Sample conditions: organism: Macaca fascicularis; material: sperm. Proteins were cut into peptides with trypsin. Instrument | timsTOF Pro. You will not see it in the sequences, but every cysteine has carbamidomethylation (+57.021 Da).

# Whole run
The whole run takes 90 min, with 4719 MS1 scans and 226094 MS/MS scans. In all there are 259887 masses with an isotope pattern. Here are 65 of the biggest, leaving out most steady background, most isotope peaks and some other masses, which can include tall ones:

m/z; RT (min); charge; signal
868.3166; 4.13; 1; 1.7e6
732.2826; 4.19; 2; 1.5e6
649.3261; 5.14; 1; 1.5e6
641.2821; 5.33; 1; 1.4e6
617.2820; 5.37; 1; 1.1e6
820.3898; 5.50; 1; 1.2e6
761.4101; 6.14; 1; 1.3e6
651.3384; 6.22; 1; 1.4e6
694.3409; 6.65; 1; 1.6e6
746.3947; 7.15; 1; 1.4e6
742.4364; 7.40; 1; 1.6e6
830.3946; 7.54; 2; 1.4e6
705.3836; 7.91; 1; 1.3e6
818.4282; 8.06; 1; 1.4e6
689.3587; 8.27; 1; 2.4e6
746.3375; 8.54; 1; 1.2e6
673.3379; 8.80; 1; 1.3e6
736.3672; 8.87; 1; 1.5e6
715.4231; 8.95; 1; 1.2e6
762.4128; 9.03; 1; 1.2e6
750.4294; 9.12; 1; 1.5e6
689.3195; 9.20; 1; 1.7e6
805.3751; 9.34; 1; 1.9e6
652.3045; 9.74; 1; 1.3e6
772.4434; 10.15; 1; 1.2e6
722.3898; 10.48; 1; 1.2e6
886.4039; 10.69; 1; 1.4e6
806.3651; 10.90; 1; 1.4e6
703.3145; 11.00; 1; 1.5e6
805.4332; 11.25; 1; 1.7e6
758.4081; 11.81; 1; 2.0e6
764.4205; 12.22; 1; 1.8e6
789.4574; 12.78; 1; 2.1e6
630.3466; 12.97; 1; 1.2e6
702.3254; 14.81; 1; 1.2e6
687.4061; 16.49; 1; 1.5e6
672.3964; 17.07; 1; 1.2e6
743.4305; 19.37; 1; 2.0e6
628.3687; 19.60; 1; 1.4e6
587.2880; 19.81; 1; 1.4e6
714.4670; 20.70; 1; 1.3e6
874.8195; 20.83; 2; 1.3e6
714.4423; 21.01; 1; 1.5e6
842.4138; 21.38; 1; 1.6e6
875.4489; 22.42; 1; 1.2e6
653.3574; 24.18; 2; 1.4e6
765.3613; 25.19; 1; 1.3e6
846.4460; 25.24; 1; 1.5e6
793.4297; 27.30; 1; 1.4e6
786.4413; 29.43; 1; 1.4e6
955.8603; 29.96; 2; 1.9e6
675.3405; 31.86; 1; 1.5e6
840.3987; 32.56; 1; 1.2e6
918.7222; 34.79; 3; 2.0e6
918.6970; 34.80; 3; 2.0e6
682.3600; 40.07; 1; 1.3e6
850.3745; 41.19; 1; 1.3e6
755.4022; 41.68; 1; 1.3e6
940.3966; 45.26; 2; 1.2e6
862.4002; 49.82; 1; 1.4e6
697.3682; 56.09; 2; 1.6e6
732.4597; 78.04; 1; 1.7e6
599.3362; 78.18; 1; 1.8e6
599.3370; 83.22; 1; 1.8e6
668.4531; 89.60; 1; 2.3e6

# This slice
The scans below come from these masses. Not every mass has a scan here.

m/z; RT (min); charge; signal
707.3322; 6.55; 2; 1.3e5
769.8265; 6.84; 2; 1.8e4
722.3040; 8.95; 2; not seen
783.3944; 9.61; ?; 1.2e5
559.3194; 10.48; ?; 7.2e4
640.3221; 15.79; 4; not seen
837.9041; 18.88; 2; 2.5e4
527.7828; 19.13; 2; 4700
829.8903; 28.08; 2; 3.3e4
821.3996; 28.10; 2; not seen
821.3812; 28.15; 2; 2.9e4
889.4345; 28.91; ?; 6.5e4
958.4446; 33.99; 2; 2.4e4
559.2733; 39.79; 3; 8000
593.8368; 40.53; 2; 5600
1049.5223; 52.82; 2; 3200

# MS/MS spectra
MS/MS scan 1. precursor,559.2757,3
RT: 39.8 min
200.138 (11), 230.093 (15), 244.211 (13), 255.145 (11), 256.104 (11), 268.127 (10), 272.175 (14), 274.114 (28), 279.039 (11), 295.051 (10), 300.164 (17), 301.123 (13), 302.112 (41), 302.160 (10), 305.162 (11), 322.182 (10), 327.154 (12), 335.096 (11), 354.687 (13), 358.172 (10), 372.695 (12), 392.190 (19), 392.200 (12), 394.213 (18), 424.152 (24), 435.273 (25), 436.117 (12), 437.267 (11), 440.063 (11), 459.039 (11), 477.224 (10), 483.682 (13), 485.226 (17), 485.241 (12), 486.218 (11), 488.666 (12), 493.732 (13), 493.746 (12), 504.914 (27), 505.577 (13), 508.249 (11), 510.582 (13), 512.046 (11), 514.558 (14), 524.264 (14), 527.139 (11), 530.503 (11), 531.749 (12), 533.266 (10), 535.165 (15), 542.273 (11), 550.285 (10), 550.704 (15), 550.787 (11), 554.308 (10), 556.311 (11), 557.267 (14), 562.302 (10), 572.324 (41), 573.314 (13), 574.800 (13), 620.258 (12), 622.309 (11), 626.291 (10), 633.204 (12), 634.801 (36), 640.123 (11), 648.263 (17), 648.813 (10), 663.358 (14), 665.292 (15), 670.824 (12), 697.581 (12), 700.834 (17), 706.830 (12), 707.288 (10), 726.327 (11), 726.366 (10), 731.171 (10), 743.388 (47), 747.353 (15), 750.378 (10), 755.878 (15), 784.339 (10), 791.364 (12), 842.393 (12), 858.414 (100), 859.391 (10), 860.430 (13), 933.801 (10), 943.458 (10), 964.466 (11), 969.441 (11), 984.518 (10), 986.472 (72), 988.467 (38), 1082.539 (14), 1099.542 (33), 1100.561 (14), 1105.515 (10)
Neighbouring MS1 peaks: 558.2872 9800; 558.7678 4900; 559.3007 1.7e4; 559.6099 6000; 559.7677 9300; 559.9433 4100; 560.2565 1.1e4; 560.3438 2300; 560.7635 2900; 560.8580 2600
Matched peaks: 322.18 [y2], 435.27 [y3], 572.32 [y4], 743.39 [y6], 858.41 [y7], 986.47 [y8], 493.75 [y8++], 1099.54 [y9], 550.29 [y9++], 700.83 [y11++], 305.16 [y2-NH3], 726.37 [y6-NH3], 969.44 [y8-NH3], 485.23 [y8-NH3++], 1082.54 [y9-NH3], 634.80 [y10-NH3++], 755.88 [y12-H2O++], 424.15 [int DGNH], 550.79 [y9++ isotope]
Proposed peptide: FKDWLQDGNHLFR [0.99]

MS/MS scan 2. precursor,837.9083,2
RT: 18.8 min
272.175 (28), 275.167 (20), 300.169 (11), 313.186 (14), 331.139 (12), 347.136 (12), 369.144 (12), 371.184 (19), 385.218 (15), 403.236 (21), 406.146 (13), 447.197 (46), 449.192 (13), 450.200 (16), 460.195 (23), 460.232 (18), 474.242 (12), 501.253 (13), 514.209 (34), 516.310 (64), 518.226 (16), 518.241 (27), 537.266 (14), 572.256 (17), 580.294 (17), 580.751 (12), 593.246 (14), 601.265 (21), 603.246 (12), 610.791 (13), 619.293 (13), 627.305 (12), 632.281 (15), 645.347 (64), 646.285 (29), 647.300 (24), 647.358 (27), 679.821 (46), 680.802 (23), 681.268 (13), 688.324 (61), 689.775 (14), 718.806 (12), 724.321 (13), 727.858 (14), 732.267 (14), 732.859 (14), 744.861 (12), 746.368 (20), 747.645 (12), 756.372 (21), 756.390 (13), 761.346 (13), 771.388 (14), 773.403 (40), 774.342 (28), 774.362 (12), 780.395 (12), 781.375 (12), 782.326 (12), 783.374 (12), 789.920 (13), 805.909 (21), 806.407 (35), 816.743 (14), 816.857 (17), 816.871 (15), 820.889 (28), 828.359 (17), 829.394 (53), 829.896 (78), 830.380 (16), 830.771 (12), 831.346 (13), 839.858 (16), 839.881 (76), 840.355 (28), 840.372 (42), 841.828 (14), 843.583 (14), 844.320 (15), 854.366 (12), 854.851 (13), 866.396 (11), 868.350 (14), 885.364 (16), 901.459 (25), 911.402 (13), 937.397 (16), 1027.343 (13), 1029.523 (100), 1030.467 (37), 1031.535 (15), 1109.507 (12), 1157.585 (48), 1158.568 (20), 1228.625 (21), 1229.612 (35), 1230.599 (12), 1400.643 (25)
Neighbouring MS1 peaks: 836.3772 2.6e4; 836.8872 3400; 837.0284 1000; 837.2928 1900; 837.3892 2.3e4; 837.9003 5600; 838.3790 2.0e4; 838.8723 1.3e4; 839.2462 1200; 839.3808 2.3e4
Matched peaks: 275.17 [y2], 403.24 [y3], 516.31 [y4], 645.35 [y5], 773.40 [y6], 901.46 [y7], 1029.52 [y8], 1157.59 [y9], 1228.63 [y10], 688.32 [y11++], 744.86 [y12++], 300.17 [b2], 447.20 [b3], 518.24 [b4], 646.29 [b5], 774.36 [b6], 1030.47 [b8], 1400.64 [b11], 385.22 [y3-H2O], 756.39 [y6-NH3], 679.82 [y11-NH3++], 272.18 [a2], 805.91 [parent-CH4SO++], 829.39 [parent-NH3++], 347.14 [int M(+15.99)AQ], 806.41 [parent-CH4SO++ isotope], 829.90 [parent-NH3++ isotope]
Proposed peptide: WLM(+15.99)AQQQQELQQK [0.99]

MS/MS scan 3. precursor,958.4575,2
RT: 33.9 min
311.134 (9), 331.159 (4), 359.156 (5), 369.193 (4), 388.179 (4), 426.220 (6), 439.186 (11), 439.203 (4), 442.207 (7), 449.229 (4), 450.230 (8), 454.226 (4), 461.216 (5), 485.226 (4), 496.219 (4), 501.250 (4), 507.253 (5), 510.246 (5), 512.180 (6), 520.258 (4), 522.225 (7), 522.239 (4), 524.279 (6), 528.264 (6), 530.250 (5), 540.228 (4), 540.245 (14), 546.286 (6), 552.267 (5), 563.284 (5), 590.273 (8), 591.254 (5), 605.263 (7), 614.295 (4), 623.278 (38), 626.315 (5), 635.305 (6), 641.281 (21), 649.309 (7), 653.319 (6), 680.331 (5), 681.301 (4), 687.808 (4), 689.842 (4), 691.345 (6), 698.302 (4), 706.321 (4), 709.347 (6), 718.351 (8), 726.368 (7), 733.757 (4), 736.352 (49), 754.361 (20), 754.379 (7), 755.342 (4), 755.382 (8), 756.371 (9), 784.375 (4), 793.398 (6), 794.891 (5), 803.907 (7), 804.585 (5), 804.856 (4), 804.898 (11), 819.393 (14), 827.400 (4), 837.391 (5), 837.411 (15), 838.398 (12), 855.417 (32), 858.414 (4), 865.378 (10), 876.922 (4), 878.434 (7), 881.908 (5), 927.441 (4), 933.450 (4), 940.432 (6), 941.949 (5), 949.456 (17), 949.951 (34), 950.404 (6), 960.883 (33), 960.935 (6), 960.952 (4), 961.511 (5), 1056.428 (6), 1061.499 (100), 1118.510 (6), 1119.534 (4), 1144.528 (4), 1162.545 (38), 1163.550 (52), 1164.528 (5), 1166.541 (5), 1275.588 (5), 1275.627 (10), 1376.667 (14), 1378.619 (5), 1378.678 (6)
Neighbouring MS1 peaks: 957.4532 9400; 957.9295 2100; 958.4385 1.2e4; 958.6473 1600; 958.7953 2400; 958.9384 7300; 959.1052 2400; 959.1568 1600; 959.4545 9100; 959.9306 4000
Matched peaks: 449.23 [y4], 520.26 [y5], 649.31 [y6], 736.35 [y7], 865.38 [y8], 1061.50 [y10], 1162.55 [y11], 1275.63 [y12], 1376.67 [y13], 876.92 [y16++], 311.13 [b2], 439.20 [b3], 540.25 [b4], 641.28 [b5], 754.38 [b6], 855.42 [b7], 1144.53 [y11-H2O], 680.33 [y13-NH3++], 794.89 [y15-NH3++], 522.24 [b4-H2O], 623.28 [b5-H2O], 837.41 [b7-H2O], 838.40 [b7-NH3], 1163.55 [b10-NH3], 1378.62 [b12-H2O], 949.46 [parent-H2O++], 949.95 [parent-NH3++], 331.16 [int QTT]
Proposed peptide: YFQTTLTPVESEANTSK [0.99]

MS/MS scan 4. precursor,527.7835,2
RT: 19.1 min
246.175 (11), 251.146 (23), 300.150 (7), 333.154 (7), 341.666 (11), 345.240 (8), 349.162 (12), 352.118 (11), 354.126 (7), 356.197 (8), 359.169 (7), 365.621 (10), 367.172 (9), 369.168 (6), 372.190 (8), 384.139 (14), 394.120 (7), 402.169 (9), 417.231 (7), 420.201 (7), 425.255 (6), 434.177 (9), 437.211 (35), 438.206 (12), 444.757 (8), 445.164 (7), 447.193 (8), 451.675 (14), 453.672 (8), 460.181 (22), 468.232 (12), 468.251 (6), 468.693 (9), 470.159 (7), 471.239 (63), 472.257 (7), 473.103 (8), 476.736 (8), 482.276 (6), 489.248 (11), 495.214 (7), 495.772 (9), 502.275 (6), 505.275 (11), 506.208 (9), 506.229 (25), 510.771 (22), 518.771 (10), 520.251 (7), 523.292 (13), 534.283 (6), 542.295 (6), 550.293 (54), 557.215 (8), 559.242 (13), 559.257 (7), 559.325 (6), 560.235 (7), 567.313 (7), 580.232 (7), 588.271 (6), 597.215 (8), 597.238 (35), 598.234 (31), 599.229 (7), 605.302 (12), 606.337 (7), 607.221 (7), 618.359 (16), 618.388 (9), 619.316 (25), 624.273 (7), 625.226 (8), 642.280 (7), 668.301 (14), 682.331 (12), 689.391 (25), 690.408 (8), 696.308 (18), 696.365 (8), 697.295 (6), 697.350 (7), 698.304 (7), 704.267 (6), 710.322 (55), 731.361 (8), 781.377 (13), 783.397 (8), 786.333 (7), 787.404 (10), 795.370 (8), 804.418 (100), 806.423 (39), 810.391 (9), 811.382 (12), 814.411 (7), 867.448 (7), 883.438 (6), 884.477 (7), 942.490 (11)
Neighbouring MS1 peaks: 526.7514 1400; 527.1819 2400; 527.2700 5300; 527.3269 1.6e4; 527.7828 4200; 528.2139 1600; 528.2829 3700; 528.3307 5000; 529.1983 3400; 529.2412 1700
Matched peaks: 246.18 [y2], 505.28 [y4], 618.36 [y5], 689.39 [y6], 804.42 [y7], 471.24 [y8++], 251.15 [b2], 437.21 [b4], 550.29 [b5], 710.32 [b6], 787.40 [y7-NH3], 682.33 [a6], 518.77 [parent-H2O++], 300.15 [int DAL], 359.17 [int CVV], 460.18 [int DALC], 472.26 [int LCVV]
Proposed peptide: LHDALCVVK [0.99]

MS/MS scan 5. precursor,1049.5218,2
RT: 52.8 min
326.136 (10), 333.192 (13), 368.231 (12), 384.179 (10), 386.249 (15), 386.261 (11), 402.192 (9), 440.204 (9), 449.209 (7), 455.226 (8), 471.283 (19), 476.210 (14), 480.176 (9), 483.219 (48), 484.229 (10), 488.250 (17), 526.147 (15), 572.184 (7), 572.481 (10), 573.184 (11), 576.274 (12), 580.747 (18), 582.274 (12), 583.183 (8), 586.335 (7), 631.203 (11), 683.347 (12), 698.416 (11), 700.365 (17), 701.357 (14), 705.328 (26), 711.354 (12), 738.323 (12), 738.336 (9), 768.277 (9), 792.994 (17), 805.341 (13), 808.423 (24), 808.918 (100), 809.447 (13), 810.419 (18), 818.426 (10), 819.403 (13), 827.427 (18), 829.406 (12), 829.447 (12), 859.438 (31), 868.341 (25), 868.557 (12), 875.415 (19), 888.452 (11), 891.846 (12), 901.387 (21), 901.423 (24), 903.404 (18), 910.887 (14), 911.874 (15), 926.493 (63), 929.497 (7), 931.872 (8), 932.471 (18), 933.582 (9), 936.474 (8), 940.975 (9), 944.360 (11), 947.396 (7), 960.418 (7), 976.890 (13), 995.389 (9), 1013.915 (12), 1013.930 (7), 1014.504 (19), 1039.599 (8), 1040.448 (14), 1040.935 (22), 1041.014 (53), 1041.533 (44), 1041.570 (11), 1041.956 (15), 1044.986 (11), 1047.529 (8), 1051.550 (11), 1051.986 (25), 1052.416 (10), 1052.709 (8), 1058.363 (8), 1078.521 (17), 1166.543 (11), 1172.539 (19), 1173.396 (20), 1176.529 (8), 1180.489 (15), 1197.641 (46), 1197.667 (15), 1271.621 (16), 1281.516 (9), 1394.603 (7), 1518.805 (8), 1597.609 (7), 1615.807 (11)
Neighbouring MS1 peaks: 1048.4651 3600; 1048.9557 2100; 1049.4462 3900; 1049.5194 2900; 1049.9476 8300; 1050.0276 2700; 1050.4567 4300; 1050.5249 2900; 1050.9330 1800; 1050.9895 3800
Matched peaks: 827.43 [y8], 926.49 [y9], 1039.60 [y10], 1197.67 [y12], 1518.81 [y15], 1615.81 [y16], 808.42 [y16++], 483.22 [b4], 738.34 [b7], 901.42 [b8], 1172.54 [b11], 1271.62 [b12], 368.23 [y3-NH3], 810.42 [y8-NH3], 700.37 [y14-H2O++], 455.23 [a4], 1041.01 [parent-NH3++], 476.21 [int PTGYG]
Proposed peptide: AFYTPTGYGTLVQEGGAPIR [0.70]

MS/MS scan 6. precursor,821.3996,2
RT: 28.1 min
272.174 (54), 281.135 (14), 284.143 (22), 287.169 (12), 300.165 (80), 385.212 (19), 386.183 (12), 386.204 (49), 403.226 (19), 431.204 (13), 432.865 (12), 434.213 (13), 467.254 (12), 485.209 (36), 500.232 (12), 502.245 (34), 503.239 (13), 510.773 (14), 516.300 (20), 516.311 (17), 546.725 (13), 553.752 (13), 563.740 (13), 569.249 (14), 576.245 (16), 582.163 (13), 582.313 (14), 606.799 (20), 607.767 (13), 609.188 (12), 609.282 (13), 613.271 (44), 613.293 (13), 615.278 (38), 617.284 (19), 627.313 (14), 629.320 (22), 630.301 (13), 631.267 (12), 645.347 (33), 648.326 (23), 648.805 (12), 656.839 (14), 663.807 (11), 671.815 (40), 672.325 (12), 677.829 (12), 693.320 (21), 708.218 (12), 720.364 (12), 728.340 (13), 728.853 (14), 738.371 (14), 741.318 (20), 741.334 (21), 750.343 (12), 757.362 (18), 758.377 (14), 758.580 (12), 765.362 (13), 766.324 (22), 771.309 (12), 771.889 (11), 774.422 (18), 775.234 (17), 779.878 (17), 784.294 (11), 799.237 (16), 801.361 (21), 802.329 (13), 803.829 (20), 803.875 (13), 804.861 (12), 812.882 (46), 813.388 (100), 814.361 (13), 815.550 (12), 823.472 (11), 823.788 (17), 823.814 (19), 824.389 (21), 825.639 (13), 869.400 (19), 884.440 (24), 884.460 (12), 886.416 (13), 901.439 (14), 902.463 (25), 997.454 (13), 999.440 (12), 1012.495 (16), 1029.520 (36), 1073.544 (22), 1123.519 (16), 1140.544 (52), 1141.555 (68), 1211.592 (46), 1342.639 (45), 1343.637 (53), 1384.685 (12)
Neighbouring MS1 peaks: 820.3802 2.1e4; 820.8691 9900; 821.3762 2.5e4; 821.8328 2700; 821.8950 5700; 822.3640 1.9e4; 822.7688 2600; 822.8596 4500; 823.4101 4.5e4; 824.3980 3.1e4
Relative to scan 2, the neutral mass is about 33.02 Da lighter. Shared peaks include that scan's b2, y3, y4 and y5. Moved by the same mass, divided by the ion's charge: scan 2's b8 to 997.45, y11++ to 671.82.
Matched peaks: 403.23 [y3], 516.31 [y4], 645.35 [y5], 884.44 [y7], 1012.50 [y8], 1140.54 [y9], 1211.59 [y10], 1342.64 [y11], 671.82 [y11++], 300.17 [b2], 431.20 [b3], 502.25 [b4], 630.30 [b5], 758.38 [b6], 886.42 [b7], 997.45 [b8], 386.20 [y3-NH3], 738.37 [y6-H2O], 434.21 [y7-NH3++], 1123.52 [y9-NH3], 613.27 [b5-NH3], 741.33 [b6-NH3], 869.40 [b7-NH3], 272.17 [a2], 812.88 [parent-NH3++], 1141.56 [y9 isotope], 1343.64 [y11 isotope]
Proposed peptide: WLMAQQQQ(-17.03)ELQQK [0.65]

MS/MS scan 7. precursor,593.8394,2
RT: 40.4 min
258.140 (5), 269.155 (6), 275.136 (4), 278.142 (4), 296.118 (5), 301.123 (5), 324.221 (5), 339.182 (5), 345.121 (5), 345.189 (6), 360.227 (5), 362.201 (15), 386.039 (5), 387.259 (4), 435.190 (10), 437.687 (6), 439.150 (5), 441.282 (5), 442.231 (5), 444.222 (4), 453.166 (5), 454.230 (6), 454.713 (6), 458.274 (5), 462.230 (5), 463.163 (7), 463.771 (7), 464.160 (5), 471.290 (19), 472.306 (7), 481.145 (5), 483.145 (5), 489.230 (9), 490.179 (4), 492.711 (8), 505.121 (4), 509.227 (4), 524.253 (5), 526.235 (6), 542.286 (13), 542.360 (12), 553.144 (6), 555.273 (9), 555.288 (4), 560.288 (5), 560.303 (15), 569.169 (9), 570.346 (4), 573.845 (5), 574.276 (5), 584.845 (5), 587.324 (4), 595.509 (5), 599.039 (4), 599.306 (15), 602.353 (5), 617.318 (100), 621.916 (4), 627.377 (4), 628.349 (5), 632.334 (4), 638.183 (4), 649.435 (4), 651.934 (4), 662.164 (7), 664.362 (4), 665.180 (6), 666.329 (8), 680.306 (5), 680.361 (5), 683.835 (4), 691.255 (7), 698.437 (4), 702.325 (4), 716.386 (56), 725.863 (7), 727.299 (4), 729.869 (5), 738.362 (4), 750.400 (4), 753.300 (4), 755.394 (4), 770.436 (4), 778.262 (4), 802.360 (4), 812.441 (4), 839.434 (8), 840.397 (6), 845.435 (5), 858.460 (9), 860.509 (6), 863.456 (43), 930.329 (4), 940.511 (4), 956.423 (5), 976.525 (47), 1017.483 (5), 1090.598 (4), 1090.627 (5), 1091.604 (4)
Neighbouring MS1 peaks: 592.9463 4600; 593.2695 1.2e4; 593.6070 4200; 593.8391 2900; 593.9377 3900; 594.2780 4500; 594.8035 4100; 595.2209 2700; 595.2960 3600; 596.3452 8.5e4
Matched peaks: 362.20 [y4], 560.30 [y6], 617.32 [y7], 716.39 [y8], 863.46 [y9], 976.53 [y10], 324.22 [b3], 471.29 [b4], 627.38 [b6], 542.29 [y6-H2O], 599.31 [y7-H2O], 845.44 [y9-H2O], 584.85 [parent-H2O++]
Proposed peptide: PLLFVGPTGTGK [0.90]

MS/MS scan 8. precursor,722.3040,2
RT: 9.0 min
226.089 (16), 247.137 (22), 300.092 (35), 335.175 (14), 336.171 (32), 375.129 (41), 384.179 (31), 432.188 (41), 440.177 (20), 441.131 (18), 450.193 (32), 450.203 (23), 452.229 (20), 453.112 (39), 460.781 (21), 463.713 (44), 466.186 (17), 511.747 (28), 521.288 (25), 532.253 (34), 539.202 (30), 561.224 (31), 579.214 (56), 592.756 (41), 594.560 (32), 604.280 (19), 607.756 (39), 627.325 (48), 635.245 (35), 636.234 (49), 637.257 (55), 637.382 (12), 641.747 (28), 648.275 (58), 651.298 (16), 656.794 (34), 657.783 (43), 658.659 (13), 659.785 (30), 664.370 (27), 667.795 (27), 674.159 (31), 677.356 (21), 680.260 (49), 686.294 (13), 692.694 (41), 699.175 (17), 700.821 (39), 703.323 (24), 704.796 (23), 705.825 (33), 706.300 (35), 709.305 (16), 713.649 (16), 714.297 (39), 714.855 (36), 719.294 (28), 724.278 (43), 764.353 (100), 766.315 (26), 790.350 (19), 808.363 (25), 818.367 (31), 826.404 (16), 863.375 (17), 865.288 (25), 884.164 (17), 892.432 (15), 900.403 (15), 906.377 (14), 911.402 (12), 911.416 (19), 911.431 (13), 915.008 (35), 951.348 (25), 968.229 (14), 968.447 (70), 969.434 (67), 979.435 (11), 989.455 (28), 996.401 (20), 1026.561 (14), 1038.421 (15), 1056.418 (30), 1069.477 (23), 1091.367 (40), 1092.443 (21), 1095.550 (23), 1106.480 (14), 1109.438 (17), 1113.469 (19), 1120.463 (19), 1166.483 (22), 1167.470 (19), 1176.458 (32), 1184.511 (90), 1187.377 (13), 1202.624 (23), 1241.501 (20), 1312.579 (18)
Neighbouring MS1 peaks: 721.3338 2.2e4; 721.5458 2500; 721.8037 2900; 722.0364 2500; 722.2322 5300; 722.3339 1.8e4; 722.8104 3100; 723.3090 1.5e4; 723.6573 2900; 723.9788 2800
Matched peaks: 335.18 [y3], 450.20 [y4], 764.35 [y7], 911.43 [y8], 968.45 [y9], 1184.51 [y11], 592.76 [y11++], 1312.58 [y12], 656.79 [y12++], 375.13 [b3], 680.26 [b6], 808.36 [b7], 1109.44 [b10], 432.19 [y4-H2O], 561.22 [y5-H2O], 648.28 [y12-NH3++], 790.35 [b7-H2O], 1092.44 [b10-NH3]
Proposed peptide: MQDTGFKGEDMGK [0.99]

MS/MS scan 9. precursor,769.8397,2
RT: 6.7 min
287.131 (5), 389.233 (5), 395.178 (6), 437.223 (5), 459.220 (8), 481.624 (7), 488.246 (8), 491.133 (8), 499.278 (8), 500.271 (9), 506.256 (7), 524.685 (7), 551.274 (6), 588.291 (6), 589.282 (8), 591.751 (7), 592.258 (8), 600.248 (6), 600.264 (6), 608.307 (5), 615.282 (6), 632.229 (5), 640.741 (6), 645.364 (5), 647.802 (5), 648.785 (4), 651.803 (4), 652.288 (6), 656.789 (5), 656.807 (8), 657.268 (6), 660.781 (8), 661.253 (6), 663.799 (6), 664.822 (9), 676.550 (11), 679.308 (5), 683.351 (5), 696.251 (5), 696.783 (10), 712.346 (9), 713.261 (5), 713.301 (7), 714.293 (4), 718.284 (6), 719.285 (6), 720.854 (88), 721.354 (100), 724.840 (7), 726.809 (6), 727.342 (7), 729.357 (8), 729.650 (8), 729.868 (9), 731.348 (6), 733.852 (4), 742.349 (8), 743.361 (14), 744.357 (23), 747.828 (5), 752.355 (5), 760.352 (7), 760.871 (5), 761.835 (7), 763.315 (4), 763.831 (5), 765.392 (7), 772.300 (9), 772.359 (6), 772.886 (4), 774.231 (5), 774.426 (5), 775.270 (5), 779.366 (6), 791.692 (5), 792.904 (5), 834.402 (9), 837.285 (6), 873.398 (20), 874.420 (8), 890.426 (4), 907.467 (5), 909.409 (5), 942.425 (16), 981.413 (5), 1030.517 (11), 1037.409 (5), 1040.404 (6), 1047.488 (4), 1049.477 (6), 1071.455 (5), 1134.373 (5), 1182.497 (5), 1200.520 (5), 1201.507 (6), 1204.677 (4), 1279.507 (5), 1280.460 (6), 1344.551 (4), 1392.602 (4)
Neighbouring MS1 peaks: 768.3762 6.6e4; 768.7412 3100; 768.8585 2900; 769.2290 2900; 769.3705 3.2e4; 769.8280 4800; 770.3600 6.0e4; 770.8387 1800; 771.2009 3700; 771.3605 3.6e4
Matched peaks: 506.26 [y4], 744.36 [y6], 873.40 [y7], 1040.40 [y8], 713.30 [y11++], 499.28 [b4], 696.78 [b11++], 488.25 [y4-H2O], 727.34 [y6-NH3], 942.43 [y8-H3PO4], 1071.46 [y9-H3PO4], 1280.46 [y10-NH3], 600.26 [y10-H3PO4++], 640.74 [y10-NH3++], 834.40 [b7-H3PO4], 647.80 [b11-H3PO4++], 720.85 [parent-H3PO4++], 721.35 [parent-H3PO4++ isotope]
Proposed peptide: IKQES(+79.97)EHTLMDK [0.99]

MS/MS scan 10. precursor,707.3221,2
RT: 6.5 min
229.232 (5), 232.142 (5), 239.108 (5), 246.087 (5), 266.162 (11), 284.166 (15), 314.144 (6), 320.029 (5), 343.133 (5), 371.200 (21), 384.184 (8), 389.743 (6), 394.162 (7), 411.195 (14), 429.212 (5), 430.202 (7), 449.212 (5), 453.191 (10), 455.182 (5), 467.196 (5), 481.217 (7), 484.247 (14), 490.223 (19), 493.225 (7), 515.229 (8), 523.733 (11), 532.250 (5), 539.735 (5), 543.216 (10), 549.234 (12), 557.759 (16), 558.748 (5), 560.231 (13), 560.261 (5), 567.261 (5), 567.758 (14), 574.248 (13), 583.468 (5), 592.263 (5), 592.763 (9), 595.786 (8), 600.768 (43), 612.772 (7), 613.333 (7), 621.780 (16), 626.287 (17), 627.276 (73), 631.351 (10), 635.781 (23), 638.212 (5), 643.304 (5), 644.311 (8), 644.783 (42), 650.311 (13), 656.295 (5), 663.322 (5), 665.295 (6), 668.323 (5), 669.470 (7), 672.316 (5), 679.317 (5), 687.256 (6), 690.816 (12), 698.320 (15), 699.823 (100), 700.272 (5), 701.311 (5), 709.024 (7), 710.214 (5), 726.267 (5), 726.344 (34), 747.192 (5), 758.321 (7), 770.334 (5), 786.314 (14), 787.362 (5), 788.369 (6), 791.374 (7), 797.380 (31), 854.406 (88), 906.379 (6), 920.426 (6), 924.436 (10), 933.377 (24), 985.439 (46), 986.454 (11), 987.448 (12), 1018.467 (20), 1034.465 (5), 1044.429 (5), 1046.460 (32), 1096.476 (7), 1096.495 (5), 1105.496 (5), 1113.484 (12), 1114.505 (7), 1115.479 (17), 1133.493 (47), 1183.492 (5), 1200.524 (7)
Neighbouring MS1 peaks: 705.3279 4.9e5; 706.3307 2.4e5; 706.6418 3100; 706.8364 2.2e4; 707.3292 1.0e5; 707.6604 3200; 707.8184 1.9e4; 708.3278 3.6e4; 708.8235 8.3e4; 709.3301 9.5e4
Matched peaks: 232.14 [y2], 490.22 [y4], 627.28 [y5], 726.34 [y6], 797.38 [y7], 854.41 [y8], 985.44 [y9], 493.23 [y9++], 1113.48 [y10], 1200.52 [y11], 600.77 [y11++], 650.31 [y12++], 429.21 [b5], 787.36 [b9], 924.44 [b10], 1096.48 [y10-NH3], 1183.49 [y11-NH3], 592.26 [y11-NH3++], 411.20 [b5-H2O], 543.22 [b6-NH3], 770.33 [b9-NH3], 698.32 [parent-H2O++]
Proposed peptide: GGVSQMGAVHEEGR [0.99]

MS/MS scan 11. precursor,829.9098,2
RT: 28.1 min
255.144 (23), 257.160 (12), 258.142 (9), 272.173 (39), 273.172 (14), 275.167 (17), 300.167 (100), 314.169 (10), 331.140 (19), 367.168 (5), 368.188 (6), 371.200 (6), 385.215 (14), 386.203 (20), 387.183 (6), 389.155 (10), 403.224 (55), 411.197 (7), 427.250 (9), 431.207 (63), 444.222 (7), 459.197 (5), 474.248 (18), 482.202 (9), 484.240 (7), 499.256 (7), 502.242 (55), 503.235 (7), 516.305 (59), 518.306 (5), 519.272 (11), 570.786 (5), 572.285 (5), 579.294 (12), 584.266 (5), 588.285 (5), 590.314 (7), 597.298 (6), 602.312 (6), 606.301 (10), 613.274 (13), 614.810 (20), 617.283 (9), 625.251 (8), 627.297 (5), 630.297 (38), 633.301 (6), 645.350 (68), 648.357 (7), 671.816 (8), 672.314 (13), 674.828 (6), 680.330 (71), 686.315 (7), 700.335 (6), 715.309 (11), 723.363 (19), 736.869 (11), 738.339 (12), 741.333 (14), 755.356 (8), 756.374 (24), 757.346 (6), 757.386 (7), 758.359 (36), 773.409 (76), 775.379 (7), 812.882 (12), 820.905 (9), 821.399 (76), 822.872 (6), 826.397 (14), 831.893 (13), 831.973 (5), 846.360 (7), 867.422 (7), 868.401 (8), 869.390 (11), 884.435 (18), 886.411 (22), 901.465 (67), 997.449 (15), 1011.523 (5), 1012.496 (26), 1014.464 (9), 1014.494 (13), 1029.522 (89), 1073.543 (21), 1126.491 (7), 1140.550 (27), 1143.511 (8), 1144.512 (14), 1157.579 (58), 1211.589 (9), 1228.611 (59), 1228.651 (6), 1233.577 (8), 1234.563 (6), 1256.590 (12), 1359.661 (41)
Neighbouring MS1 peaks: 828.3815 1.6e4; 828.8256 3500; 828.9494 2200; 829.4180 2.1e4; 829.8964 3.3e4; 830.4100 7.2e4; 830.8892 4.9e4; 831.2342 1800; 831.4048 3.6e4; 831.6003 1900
Against scan 2, the neutral mass is about 16.00 Da lighter. Recurring here: scan 2's y2, y4, y5, y6, y7, y8, y9 and y10. Shifted by that mass: that scan's b3 to 431.21, b4 to 502.24, b5 to 630.30, b6 to 758.36, b8 to 1014.46.
Matched peaks: 275.17 [y2], 403.22 [y3], 516.31 [y4], 645.35 [y5], 773.41 [y6], 901.47 [y7], 1029.52 [y8], 1157.58 [y9], 579.29 [y9++], 1228.61 [y10], 614.81 [y10++], 1359.66 [y11], 680.33 [y11++], 736.87 [y12++], 300.17 [b2], 431.21 [b3], 502.24 [b4], 630.30 [b5], 758.36 [b6], 886.41 [b7], 1014.46 [b8], 1143.51 [b9], 1256.59 [b10], 257.16 [y2-H2O], 258.14 [y2-NH3], 385.22 [y3-H2O], 386.20 [y3-NH3], 756.37 [y6-NH3], 884.44 [y7-NH3], 1011.52 [y8-H2O], 1012.50 [y8-NH3], 1140.55 [y9-NH3], 570.79 [y9-NH3++], 1211.59 [y10-NH3], 606.30 [y10-NH3++], 671.82 [y11-NH3++], 484.24 [b4-H2O], 613.27 [b5-NH3], 741.33 [b6-NH3], 868.40 [b7-H2O], 869.39 [b7-NH3], 997.45 [b8-NH3], 1126.49 [b9-NH3], 272.17 [a2], 474.25 [a4], 820.91 [parent-H2O++], 821.40 [parent-NH3++], 331.14 [int MAQ], 444.22 [int LMAQ], 459.20 [int MAQQ], 672.31 [y11-NH3++ isotope]
Proposed peptide: WLMAQQQQELQQK [0.99]

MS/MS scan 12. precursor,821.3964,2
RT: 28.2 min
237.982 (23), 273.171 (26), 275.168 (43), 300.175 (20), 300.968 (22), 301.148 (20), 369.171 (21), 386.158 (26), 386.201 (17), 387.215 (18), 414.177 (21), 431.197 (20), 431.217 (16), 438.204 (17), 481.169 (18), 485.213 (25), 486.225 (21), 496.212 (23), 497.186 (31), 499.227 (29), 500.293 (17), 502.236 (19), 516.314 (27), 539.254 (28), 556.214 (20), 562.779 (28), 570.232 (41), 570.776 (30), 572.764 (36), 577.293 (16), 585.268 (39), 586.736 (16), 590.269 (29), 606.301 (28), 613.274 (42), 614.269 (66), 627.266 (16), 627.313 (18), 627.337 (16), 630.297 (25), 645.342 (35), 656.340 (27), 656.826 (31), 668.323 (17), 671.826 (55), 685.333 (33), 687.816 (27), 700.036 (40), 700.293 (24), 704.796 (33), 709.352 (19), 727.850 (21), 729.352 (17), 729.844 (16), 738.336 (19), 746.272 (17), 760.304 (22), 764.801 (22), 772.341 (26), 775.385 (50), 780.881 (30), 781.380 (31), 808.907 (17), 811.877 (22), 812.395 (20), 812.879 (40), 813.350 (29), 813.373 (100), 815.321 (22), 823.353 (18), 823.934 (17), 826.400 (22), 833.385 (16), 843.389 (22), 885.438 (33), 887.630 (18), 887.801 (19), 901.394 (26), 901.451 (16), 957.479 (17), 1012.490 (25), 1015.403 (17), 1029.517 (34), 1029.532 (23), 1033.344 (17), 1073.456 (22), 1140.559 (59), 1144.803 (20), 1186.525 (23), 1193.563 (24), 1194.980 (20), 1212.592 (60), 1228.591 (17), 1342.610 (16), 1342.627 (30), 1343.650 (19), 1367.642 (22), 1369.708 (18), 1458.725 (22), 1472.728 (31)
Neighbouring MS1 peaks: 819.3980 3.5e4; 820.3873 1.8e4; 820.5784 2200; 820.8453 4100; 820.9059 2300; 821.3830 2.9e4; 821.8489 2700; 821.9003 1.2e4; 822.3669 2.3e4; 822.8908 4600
Matched peaks: -
Proposed peptide: no reliable match

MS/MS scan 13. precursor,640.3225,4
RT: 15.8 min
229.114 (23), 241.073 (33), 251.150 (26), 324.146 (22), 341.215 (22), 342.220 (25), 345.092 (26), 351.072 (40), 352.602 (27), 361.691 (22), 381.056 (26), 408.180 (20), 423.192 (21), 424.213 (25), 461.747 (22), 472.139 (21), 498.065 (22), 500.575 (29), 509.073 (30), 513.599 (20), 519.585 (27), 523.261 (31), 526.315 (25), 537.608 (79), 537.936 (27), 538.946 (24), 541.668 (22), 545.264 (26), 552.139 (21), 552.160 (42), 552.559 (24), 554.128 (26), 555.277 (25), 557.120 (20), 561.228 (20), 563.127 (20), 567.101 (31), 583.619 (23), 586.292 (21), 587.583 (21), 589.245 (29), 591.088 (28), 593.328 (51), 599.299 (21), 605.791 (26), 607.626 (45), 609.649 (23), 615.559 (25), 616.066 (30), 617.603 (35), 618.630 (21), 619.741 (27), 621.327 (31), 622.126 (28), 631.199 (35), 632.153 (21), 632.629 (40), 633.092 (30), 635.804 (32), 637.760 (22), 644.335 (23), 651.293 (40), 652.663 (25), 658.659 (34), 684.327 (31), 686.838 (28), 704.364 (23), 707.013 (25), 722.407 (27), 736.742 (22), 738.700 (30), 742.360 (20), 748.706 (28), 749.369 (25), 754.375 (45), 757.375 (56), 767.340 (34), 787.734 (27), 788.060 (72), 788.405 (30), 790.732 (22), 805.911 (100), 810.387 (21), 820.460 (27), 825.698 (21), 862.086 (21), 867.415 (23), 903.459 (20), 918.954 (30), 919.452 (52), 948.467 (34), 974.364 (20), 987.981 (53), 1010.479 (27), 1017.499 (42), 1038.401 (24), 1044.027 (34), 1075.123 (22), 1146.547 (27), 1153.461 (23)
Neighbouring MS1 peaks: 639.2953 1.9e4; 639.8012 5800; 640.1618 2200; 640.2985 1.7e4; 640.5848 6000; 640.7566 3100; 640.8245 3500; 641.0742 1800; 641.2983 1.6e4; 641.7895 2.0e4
Matched peaks: 341.22 [y3], 820.46 [y7], 644.34 [y12++], 757.38 [y14++], 805.91 [y15++], 537.61 [y15+++], 918.95 [y17++], 658.66 [y18+++], 1044.03 [y19++], 754.38 [y21+++], 361.69 [b7++], 948.47 [b9], 523.26 [b10++], 704.36 [b7-H2O], 987.98 [b19-NH3++], 919.45 [y17++ isotope]
Proposed peptide: TPVSSLHPEPPESGVSHPRPEPPK [0.90]

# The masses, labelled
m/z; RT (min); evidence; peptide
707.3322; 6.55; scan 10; GGVSQMGAVHEEGR
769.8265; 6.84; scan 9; IKQES(+79.97)EHTLMDK
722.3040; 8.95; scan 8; MQDTGFKGEDMGK
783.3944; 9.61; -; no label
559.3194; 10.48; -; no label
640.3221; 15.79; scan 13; TPVSSLHPEPPESGVSHPRPEPPK
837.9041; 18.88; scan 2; WLM(+15.99)AQQQQELQQK
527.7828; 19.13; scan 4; LHDALCVVK
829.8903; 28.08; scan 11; WLMAQQQQELQQK
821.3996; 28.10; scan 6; WLMAQQQQ(-17.03)ELQQK (uncertain)
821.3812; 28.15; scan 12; no label
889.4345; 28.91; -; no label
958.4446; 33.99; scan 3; YFQTTLTPVESEANTSK
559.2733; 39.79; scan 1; FKDWLQDGNHLFR
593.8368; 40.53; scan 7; PLLFVGPTGTGK
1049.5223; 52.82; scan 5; AFYTPTGYGTLVQEGGAPIR (uncertain)